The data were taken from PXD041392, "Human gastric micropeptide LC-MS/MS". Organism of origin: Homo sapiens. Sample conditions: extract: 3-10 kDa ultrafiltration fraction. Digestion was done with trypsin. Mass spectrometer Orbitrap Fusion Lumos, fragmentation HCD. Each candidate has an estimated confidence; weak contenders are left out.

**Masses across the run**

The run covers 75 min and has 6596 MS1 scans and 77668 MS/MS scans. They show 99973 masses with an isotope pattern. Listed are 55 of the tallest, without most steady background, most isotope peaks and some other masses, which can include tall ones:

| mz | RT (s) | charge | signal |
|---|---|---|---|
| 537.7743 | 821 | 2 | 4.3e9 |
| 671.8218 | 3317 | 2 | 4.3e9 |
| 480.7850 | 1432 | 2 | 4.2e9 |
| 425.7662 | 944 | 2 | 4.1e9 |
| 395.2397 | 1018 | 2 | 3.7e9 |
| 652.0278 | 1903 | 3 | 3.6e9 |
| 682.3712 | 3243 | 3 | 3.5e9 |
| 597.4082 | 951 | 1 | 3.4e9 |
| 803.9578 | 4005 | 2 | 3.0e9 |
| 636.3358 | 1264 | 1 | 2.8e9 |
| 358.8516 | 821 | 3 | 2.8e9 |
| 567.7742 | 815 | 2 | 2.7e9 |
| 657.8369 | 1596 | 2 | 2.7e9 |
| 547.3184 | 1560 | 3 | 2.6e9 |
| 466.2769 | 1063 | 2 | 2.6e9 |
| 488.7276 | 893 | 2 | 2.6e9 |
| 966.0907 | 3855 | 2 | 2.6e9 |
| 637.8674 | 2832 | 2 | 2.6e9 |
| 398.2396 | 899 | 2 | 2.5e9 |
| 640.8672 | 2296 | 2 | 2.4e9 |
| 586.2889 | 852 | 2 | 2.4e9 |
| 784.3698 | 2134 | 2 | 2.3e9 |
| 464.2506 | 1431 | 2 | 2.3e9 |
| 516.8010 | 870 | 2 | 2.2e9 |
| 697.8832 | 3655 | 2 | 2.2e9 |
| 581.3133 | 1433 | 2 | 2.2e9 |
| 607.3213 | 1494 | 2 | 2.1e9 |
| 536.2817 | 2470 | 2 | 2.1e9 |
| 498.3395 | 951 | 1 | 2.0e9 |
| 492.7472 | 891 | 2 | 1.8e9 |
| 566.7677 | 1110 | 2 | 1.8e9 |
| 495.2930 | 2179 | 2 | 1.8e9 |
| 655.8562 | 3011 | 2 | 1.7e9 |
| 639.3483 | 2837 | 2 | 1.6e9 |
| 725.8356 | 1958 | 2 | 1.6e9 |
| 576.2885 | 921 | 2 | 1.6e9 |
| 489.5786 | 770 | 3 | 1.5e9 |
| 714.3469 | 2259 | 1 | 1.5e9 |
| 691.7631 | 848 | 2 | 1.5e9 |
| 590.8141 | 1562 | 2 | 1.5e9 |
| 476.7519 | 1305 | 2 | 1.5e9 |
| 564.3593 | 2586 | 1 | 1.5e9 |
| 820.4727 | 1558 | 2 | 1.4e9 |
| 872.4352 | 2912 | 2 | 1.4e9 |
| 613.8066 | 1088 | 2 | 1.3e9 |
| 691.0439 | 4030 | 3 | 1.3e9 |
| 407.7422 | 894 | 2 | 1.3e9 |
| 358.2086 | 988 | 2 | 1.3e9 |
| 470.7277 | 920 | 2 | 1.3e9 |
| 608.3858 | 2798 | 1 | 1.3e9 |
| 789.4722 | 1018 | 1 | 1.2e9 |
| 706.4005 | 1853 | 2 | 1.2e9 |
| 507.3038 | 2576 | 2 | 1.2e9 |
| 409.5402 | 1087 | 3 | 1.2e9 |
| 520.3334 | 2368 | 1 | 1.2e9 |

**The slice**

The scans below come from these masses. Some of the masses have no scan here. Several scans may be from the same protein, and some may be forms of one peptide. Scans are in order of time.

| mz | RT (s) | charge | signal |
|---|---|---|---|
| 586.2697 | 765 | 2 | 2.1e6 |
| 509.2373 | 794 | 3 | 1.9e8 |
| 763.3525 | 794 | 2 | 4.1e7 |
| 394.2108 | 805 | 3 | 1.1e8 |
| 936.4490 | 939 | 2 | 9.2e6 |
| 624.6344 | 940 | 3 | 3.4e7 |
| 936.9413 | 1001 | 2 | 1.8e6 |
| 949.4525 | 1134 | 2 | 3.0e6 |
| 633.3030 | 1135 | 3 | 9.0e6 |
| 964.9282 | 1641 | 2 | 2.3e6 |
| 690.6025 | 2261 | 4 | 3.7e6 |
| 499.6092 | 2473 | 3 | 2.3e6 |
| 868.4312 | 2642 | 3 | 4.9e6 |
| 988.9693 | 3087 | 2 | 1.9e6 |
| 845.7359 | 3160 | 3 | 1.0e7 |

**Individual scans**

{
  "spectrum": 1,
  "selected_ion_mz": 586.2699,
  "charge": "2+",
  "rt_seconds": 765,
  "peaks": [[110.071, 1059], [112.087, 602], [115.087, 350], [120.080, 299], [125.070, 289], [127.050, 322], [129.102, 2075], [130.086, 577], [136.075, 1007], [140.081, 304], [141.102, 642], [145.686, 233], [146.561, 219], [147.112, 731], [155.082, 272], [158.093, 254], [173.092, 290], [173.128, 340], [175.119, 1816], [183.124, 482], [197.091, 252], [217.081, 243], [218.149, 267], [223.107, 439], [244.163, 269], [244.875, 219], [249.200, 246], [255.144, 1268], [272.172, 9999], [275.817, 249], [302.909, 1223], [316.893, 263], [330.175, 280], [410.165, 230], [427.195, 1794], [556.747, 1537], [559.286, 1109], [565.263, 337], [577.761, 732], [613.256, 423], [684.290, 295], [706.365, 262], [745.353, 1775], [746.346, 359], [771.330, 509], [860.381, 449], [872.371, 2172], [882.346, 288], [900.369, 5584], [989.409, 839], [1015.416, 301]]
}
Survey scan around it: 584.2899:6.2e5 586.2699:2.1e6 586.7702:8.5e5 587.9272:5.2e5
Annotation:
y1 +R: 175.119
y2 +P: 272.172
y5 +ASE: 559.286
y7 +GE: 745.353
y8 +D: 860.381
y9 +E: 989.409
b1 +(+26)-R: 183.124
b3 +ED: 427.195
b5 +GE: 613.256
b6 +A: 684.290
b7 +S: 771.330
b8 +E: 900.369
y1-NH3: 158.093
y2-NH3: 255.144
b3-NH3: 410.165
b8-H2O: 882.346
a8: 872.371
precursor-NH3(2+): 577.761
int(SE): 217.081
immonium R-NH3: 112.087
Proposed sequence: (+26)-REDGEASEPR
Match confidence: 0.85
Close rivals: -
Protein: Chloride intracellular channel protein 6 (CLIC6, Q96NY7)

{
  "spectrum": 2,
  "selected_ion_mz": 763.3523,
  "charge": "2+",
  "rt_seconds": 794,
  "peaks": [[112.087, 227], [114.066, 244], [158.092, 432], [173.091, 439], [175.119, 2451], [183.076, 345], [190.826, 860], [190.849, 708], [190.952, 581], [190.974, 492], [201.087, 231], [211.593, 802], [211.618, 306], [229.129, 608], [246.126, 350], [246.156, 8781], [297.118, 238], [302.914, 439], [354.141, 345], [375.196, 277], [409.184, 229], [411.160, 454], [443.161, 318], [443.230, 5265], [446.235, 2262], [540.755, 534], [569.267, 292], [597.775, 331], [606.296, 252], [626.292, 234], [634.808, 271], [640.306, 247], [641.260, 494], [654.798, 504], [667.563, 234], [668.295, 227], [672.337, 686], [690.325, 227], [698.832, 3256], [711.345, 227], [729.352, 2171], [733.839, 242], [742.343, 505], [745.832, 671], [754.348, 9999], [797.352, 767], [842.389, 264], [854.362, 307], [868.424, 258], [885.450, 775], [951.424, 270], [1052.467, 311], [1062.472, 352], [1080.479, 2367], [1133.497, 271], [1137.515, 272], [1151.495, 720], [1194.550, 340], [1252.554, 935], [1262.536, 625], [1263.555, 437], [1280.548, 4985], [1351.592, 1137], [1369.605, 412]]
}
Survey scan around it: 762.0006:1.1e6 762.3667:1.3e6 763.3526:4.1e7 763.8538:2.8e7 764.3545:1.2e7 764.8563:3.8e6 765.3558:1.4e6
Annotation:
y1 +R: 175.119
y2 +A: 246.156
y3 +E: 375.196
y4 +A: 446.235
y6 +PE: 672.337
y7 +G: 729.352
y8 +R: 885.450
y8(2+): 443.230
y12(2+): 606.296
y13(2+) +G: 634.808
y15(2+) +AG: 698.832
b2 +EA: 201.087
b8: 641.260
b9 +R: 797.352
b10 +G: 854.362
b11 +P: 951.424
b12 +E: 1080.479
b13 +A: 1151.495
b14 +E: 1280.548
b15 +A: 1351.592
y1-NH3: 158.092
y2-NH3: 229.129
y7-H2O: 711.345
y8-NH3: 868.424
y10-NH3(2+): 540.755
y11-NH3: 1137.515
y11-NH3(2+): 569.267
y12-NH3: 1194.550
y12-NH3(2+): 597.775
y13-NH3(2+): 626.292
y14-NH3(2+): 654.798
y15-NH3(2+): 690.325
b2-H2O: 183.076
b4-H2O: 297.118
b5-H2O: 354.141
b6-H2O: 411.160
b12-H2O: 1062.472
b13-H2O: 1133.497
b14-H2O: 1262.536
a2: 173.091
a12: 1052.467
a14: 1252.554
precursor-H2O(2+): 754.348
immonium R-NH3: 112.087
Proposed sequence: EAGGGGPDRGPEAEAR
Match confidence: 0.99
Close rivals: -
Protein: Chloride intracellular channel protein 6 (CLIC6, Q96NY7)

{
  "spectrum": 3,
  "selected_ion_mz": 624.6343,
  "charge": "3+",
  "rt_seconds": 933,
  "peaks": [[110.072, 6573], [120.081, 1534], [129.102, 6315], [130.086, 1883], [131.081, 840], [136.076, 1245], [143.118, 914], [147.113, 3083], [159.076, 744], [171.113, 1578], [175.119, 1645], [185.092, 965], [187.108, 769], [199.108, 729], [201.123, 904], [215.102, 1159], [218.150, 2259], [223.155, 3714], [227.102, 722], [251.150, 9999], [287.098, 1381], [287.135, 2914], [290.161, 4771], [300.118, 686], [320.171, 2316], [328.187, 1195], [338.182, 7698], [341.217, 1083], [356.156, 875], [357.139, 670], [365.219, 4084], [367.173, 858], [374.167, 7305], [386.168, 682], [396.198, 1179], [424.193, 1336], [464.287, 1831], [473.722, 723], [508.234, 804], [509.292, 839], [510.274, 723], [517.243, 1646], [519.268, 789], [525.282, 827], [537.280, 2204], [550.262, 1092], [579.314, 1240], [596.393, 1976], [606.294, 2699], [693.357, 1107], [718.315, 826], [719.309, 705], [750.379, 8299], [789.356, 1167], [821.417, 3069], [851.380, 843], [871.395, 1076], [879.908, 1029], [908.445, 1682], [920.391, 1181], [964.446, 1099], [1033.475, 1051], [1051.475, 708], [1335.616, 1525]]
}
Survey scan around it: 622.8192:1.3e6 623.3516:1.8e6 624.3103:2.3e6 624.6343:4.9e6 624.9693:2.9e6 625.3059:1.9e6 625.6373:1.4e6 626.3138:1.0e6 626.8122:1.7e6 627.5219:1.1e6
Annotation:
y1 +K: 147.113
y2 +A: 218.150
y3 +F: 365.219
y4 +V: 464.287
y5 +D: 579.314
y5(2+): 290.161
y6 +N: 693.357
y7 +G: 750.379
y8 +A: 821.417
y9 +S: 908.445
y13: 1335.616
y17(2+): 879.908
b2 +LG: 171.113
b5 +TQH: 537.280
b9: 964.446
b10 +S: 1051.475
y1-H2O: 129.102
y1-NH3: 130.086
y2-NH3: 201.123
y6-H2O(2+): 338.182
y17-NH3(2+): 871.395
b5-H2O: 519.268
b9-H2O(2+): 473.722
b10-H2O: 1033.475
b10-H2O(2+): 517.243
a2: 143.118
int(GT-CO): 131.081
int(GT): 159.076
int(DV-CO): 187.108
int(PE-CO): 199.108
int(DV): 215.102
int(PE): 227.102
int(GND): 287.098
int(GTQ): 287.135
int(TQH): 367.173
int(GNDV): 386.168
int(GTQH): 424.193
immonium H: 110.072
immonium F: 120.081
Proposed sequence: LGTQHPESNSAGNDVFAK
Match confidence: 0.99
Close rivals: -
Protein: Chloride intracellular channel protein 6 (CLIC6, Q96NY7)

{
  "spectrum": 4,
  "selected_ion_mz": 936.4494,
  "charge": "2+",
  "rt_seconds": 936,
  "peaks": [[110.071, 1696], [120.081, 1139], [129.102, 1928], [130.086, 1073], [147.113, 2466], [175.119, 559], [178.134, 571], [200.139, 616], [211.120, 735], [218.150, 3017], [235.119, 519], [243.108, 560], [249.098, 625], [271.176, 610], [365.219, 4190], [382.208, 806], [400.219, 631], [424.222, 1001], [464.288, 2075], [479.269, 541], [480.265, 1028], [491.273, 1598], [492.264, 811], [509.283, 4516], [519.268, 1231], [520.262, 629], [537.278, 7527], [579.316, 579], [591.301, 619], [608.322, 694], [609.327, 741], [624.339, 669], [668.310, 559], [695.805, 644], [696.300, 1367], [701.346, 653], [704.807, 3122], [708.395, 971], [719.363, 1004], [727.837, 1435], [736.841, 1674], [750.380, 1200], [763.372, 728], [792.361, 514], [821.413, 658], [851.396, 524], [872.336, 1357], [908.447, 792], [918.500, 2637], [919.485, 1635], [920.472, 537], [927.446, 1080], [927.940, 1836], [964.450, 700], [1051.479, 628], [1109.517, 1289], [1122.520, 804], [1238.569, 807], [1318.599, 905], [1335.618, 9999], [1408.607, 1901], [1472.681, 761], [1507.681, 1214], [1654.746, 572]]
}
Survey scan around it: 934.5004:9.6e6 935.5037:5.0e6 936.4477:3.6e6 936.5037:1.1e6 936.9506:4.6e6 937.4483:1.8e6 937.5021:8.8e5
The same neutral mass as scan 3, at another charge and at about the same time. Shared peaks include that scan's y2, y3, y4, y5, y7, y8, y9 and y13.
Annotation:
y1 +K: 147.113
y2 +A: 218.150
y3 +F: 365.219
y4 +V: 464.288
y5 +D: 579.316
y7 +GN: 750.380
y8 +A: 821.413
y9 +S: 908.447
y11 +SN: 1109.517
y12 +E: 1238.569
y13 +P: 1335.618
y13(2+): 668.310
y14 +H: 1472.681
y14(2+): 736.841
y16(2+) +TQ: 851.396
b4: 400.219
b5 +H: 537.278
b7 +PE: 763.372
b9 +SN: 964.450
b10 +S: 1051.479
b11 +A: 1122.520
b14 +GND: 1408.607
b14(2+): 704.807
b15 +V: 1507.681
b16 +F: 1654.746
y1-H2O: 129.102
y1-NH3: 130.086
y2-H2O: 200.139
y13-NH3: 1318.599
y14-H2O(2+): 727.837
y15-NH3(2+): 792.361
b4-H2O: 382.208
b5-H2O: 519.268
b14-H2O(2+): 695.805
b14-NH3(2+): 696.300
a5: 509.283
precursor-H2O(2+): 927.446
precursor-NH3(2+): 927.940
int(HP): 235.119
int(AGN): 243.108
immonium H: 110.071
immonium F: 120.081
Proposed sequence: LGTQHPESNSAGNDVFAK
Match confidence: 0.99
Close rivals: -
Protein: Chloride intracellular channel protein 6 (CLIC6, Q96NY7)

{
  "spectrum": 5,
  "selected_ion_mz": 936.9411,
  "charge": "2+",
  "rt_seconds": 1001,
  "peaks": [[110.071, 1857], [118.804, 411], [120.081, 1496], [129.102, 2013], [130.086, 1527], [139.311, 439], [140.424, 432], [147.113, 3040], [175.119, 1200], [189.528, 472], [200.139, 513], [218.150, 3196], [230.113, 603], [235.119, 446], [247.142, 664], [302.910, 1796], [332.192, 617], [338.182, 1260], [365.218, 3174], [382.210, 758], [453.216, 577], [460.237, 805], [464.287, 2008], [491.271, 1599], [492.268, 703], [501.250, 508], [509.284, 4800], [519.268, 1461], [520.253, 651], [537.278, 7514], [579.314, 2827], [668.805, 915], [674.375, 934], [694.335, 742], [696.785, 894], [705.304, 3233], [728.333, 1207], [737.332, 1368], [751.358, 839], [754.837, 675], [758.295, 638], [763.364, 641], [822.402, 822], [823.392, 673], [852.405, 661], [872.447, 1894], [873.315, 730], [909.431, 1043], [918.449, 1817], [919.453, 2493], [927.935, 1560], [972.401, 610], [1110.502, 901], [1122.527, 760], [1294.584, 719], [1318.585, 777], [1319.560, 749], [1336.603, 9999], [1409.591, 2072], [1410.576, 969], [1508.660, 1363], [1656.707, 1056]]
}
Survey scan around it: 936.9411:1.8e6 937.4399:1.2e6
Relative to scan 4, the neutral mass is about 0.98 Da heavier. Shared peaks include that scan's b5, b7, b11, y1, y2, y3, y4 and y5. Shifted by that mass, divided by the ion's charge: that scan's b14 to 1409.591, b14(2+) to 705.304, b15 to 1508.660, y7 to 751.358, y8 to 822.402.
Annotation:
y1 +K: 147.113
y2 +A: 218.150
y3 +F: 365.218
y4 +V: 464.287
y5 +D: 579.314
y6 +N(deam): 694.335
y7 +G: 751.358
y8 +A: 822.402
y9 +S: 909.431
y11 +SN: 1110.502
y13 +PE: 1336.603
y13(2+): 668.805
y14(2+) +H: 737.332
b5: 537.278
b7 +PE: 763.364
b11: 1122.527
b13 +GN(deam): 1294.584
b14 +D: 1409.591
b14(2+): 705.304
b15 +V: 1508.660
b15(2+): 754.837
y1-H2O: 129.102
y1-NH3: 130.086
y2-H2O: 200.139
y13-H2O: 1318.585
y13-NH3: 1319.560
y14-H2O(2+): 728.333
b4-H2O: 382.210
b5-H2O: 519.268
b5-NH3: 520.253
b14-NH3(2+): 696.785
a5: 509.284
precursor-H2O(2+): 927.935
int(TQ): 230.113
int(HP): 235.119
immonium H: 110.071
immonium F: 120.081
Proposed sequence: LGTQHPESNSAGN(deam)DVFAK
Match confidence: 0.99
Close rivals: -
Protein: Chloride intracellular channel protein 6 (CLIC6, Q96NY7)

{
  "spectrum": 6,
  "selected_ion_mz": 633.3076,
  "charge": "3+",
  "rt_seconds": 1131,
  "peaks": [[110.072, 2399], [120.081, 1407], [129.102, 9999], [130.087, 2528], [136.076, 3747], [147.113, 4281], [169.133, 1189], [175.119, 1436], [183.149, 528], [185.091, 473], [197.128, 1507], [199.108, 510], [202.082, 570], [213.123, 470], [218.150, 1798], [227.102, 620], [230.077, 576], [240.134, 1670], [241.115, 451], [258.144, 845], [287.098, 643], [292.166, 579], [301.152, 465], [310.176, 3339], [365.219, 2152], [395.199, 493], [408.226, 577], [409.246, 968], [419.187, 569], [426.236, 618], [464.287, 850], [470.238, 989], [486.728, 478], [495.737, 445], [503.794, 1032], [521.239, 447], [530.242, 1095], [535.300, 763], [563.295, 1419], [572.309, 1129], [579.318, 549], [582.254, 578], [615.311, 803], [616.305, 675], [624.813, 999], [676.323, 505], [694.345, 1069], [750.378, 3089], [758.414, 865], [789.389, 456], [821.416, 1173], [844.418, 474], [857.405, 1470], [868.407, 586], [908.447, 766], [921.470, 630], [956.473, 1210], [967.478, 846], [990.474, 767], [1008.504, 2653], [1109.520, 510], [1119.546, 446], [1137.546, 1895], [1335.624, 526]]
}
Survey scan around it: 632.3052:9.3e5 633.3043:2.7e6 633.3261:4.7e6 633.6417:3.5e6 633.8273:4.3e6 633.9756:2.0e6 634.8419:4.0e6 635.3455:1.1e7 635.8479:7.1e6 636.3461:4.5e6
Compared with scan 4, the neutral mass is about 26.02 Da heavier. Shared peaks include that scan's y3, y4, y5, y7, y8, y9, y11 and y13. Shifted by that mass: that scan's b4 to 426.236, b5 to 563.295, b7 to 789.389, b9 to 990.474.
Annotation:
y1 +K: 147.113
y2 +A: 218.150
y3 +F: 365.219
y4 +V: 464.287
y5 +D: 579.318
y7 +GN: 750.378
y8 +A: 821.416
y9 +S: 908.447
y11 +SN: 1109.520
y13 +PE: 1335.624
b2 +(+26)-LG: 197.128
b4 +TQ: 426.236
b5 +H: 563.295
b7 +PE: 789.389
b7(2+): 395.199
b9 +SN: 990.474
b9(2+): 495.737
y1-H2O: 129.102
y1-NH3: 130.087
b4-H2O: 408.226
b9-H2O(2+): 486.728
b10-H2O(2+): 530.242
a2: 169.133
a5: 535.300
int(GND): 287.098
immonium H: 110.072
immonium F: 120.081
Proposed sequence: (+26)-LGTQHPESNSAGNDVFAK
Match confidence: 0.85
Close rivals: -
Protein: Chloride intracellular channel protein 6 (CLIC6, Q96NY7)

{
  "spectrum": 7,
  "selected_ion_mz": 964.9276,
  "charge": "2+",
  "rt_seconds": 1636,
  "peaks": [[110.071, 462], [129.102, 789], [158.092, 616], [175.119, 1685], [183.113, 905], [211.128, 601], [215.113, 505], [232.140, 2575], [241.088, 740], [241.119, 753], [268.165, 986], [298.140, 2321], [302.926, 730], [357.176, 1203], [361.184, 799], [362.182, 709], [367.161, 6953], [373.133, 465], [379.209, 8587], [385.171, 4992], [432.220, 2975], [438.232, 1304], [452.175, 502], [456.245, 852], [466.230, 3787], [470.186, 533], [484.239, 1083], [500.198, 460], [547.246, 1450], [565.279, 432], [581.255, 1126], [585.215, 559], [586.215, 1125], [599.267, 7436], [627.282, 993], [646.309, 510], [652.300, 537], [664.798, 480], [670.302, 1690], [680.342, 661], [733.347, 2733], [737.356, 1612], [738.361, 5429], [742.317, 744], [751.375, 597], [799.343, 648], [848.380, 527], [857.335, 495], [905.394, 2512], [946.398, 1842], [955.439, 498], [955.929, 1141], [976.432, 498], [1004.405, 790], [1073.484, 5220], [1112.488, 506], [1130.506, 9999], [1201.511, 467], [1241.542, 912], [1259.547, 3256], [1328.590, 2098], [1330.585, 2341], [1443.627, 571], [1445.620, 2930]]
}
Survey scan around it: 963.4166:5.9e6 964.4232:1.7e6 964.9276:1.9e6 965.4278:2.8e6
Annotation:
y1 +R: 175.119
y2 +G: 232.140
y3 +E: 361.184
y4 +A: 432.220
y5 +D: 547.246
y6 +V: 646.309
y7 +S: 733.347
y8 +D: 848.380
y9 +G: 905.394
y10 +A: 976.432
y11 +P: 1073.484
y12 +G: 1130.506
y13 +E: 1259.547
y14 +A: 1330.585
y15 +D: 1445.620
b2 +(+26)-VG: 183.113
b3 +D: 298.140
b4 +S: 385.171
b5 +V: 484.239
b6 +D: 599.267
b7 +A: 670.302
b8 +E: 799.343
y1-NH3: 158.092
y2-NH3: 215.113
y12-H2O: 1112.488
y13-H2O: 1241.542
b4-H2O: 367.161
b5-H2O: 466.230
b6-H2O: 581.255
b7-H2O: 652.300
a4: 357.176
a5: 456.245
precursor-H2O(2+): 955.929
int(DAEG): 373.133
Proposed sequence: (+26)-VGDSVDAEGPAGDSVDAEGR
Match confidence: 0.90
Close rivals: -
Protein: Chloride intracellular channel protein 6 (CLIC6, Q96NY7)

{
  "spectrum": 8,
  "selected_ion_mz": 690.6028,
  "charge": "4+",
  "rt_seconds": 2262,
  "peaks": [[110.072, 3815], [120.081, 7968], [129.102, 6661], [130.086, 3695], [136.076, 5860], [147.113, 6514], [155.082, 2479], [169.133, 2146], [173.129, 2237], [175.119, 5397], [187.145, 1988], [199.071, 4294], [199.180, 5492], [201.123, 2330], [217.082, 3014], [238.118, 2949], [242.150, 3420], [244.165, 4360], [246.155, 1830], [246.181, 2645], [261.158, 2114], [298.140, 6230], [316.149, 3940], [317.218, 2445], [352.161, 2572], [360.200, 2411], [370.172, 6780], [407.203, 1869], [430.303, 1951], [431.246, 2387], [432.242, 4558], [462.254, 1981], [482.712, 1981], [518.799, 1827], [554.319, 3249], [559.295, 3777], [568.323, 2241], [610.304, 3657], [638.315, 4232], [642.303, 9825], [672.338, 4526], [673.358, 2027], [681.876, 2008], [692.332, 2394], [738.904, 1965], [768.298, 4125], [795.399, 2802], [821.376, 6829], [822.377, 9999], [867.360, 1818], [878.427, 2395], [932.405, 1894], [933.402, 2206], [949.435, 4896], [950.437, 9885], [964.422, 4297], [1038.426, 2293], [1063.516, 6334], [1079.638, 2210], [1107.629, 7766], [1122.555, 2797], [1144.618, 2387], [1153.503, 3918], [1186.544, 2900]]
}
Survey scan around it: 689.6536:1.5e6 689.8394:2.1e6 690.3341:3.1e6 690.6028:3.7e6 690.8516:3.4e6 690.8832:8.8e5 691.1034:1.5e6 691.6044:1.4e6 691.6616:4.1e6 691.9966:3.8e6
Annotation:
y1 +K: 147.113
y2 +V: 246.181
y4 +GE: 432.242
y7 +TFD: 795.399
y10 +PFM(ox): 1186.544
y11(2+) +P: 642.303
b5: 568.323
b8(2+) +LQN: 462.254
b9(2+) +L: 518.799
b10 +A: 1107.629
b10(2+): 554.319
b13(2+) +PGT: 681.876
b14(2+) +N: 738.904
y1-H2O: 129.102
y1-NH3: 130.086
y8-CH4SO: 878.427
y11-CH4SO(2+): 610.304
b13-NH3(2+): 673.358
a10: 1079.638
int(PGTN): 370.172
immonium F: 120.081
Proposed sequence: RKPADLQNLAPGTNPPFM(ox)TFDGEVK
Match confidence: 0.90
Close rivals: -
Protein: Chloride intracellular channel protein 6 (CLIC6, Q96NY7)

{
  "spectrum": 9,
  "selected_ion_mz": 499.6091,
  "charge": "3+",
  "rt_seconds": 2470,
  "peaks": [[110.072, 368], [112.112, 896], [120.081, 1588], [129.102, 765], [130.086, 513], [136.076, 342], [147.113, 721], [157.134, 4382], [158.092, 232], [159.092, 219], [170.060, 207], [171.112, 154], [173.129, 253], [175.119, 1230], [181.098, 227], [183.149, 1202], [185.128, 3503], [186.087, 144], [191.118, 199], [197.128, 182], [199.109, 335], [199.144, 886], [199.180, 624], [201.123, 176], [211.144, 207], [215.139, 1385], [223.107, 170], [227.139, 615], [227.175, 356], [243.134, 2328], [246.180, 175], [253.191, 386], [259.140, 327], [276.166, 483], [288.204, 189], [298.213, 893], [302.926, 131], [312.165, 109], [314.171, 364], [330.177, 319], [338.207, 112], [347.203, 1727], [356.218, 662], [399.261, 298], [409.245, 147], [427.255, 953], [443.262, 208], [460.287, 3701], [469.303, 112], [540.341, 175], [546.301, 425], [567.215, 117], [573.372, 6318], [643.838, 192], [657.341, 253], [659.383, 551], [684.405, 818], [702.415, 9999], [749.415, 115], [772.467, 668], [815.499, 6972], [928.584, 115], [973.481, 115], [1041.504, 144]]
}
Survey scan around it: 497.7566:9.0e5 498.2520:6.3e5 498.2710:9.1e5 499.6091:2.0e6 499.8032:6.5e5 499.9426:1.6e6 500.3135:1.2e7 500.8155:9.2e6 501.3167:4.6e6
Annotation:
y1 +R: 175.119
y2 +T: 276.166
y3 +A: 347.203
y4 +I: 460.287
b2 +SL: 201.123
y1-NH3: 158.092
y2-NH3: 259.140
y3-NH3: 330.177
y4-NH3: 443.262
a2: 173.129
immonium Y: 136.076
Proposed sequence: SLLREYSTSIATR
Match confidence: 0.35
Close rivals: (+26)-ALGQEHDITLFVK - 0.25
Another sequence also explains some of the peaks.

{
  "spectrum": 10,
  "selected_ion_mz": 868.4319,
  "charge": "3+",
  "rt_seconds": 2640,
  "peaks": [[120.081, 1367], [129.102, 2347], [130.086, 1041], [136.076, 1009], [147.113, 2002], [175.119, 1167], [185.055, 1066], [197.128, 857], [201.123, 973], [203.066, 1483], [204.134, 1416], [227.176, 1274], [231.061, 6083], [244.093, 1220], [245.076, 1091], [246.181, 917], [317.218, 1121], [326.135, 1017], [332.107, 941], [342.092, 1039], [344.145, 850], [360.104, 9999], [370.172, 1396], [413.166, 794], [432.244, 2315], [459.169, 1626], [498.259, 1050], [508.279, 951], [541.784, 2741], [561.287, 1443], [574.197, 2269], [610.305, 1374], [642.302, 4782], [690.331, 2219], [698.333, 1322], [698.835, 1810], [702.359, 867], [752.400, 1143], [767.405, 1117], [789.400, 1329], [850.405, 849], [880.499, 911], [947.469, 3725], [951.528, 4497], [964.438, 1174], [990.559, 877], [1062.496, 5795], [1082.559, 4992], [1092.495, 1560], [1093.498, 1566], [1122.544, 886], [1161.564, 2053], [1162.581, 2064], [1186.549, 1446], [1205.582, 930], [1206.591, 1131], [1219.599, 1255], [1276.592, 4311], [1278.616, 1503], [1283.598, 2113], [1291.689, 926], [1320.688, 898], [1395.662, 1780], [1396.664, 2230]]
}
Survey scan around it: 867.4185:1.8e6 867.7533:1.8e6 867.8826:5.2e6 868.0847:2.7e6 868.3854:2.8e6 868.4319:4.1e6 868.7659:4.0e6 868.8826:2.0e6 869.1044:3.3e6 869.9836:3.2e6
Relative to scan 8, the neutral mass is about 156.11 Da lighter. Shared peaks include scan 8's y1, y2, y4, y10 and y11(2+). Moved by the same mass: that scan's b10 to 951.528 (b9 here).
Annotation:
y1 +K: 147.113
y2 +V: 246.181
y4 +GE: 432.244
y10: 1186.549
y11 +P: 1283.598
y11(2+): 642.302
b7: 767.405
b8 +L: 880.499
b9 +A: 951.528
b13: 1320.688
y1-H2O: 129.102
y1-NH3: 130.086
y10-CH4SO: 1122.544
y11-CH4SO: 1219.599
y11-CH4SO(2+): 610.305
b5-NH3: 508.279
int(PGTN): 370.172
immonium F: 120.081
Proposed sequence: KPADLQNLAPGTNPPFM(ox)TFDGEVK
Match confidence: 0.90
Close rivals: -
Protein: Chloride intracellular channel protein 6 (CLIC6, Q96NY7)

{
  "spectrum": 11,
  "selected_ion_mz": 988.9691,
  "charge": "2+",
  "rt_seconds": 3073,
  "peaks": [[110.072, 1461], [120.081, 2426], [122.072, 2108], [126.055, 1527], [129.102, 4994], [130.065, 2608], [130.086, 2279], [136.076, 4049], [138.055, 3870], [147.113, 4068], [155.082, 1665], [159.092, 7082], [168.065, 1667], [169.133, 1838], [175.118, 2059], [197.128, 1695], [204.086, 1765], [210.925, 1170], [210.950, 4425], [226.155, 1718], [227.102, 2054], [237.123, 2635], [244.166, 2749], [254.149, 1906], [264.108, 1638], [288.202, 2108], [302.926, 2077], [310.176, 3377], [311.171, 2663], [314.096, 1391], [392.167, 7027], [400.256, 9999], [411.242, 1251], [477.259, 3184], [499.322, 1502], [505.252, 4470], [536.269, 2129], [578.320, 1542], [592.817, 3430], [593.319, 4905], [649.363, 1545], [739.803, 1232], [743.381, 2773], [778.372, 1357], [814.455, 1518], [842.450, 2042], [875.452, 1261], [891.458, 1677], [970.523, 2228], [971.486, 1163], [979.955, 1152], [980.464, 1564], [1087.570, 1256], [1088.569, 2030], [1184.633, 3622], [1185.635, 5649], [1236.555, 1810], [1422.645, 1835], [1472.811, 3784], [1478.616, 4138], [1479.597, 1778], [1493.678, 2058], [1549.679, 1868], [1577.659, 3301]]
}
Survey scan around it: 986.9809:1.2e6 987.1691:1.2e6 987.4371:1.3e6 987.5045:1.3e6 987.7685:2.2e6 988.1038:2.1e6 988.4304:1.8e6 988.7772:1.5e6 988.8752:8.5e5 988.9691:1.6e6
Annotation:
y1 +K: 147.113
y4 +PGV: 400.256
y5 +V: 499.322
y12: 1236.555
y13 +W: 1422.645
y14 +A: 1493.678
b14: 1478.616
b15 +V: 1577.659
y1-H2O: 129.102
y1-NH3: 130.086
a15: 1549.679
precursor-H2O(2+): 979.955
precursor-NH3(2+): 980.464
int(VPG): 254.149
immonium W: 159.092
Proposed sequence: SPGELAWDAAEEAEVPGVK, carrying a sodium ion in place of a proton (+21.982 Da) at an undetermined site
Match confidence: 0.40
Close rivals: -
Protein: Chloride intracellular channel protein 6 (CLIC6, Q96NY7), if the peptide is right

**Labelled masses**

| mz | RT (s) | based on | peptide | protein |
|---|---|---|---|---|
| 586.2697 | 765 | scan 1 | (+26)-REDGEASEPR | CLIC6 |
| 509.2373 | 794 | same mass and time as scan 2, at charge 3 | EAGGGGPDRGPEAEAR | CLIC6 |
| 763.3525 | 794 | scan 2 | EAGGGGPDRGPEAEAR | CLIC6 |
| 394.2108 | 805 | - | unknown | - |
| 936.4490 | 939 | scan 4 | LGTQHPESNSAGNDVFAK | CLIC6 |
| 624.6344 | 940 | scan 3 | LGTQHPESNSAGNDVFAK | CLIC6 |
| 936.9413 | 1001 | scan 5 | LGTQHPESNSAGN(deam)DVFAK | CLIC6 |
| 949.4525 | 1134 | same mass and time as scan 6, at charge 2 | (+26)-LGTQHPESNSAGNDVFAK | CLIC6 |
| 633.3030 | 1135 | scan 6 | (+26)-LGTQHPESNSAGNDVFAK | CLIC6 |
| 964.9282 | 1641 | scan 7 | (+26)-VGDSVDAEGPAGDSVDAEGR | CLIC6 |
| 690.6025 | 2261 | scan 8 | RKPADLQNLAPGTNPPFM(ox)TFDGEVK | CLIC6 |
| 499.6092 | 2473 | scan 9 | SLLREYSTSIATR (only a guess) | - |
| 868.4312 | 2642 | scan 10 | KPADLQNLAPGTNPPFM(ox)TFDGEVK | CLIC6 |
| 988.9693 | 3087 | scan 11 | SPGELAWDAAEEAEVPGVK plus a sodium ion in place of a proton (+21.982 Da), site not determined (only a guess) | CLIC6, if the peptide is right |
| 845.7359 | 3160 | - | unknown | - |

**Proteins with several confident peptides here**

- Scans 1, 2, 3, 4, 5, 6, 7, 8 and 10: 6 peptides of Chloride intracellular channel protein 6 (CLIC6, Q96NY7). These scans cover residues 59-74, 226-245, 436-445, 513-537 and 559-576 of its 704 residues. Scan 11 may belong here too.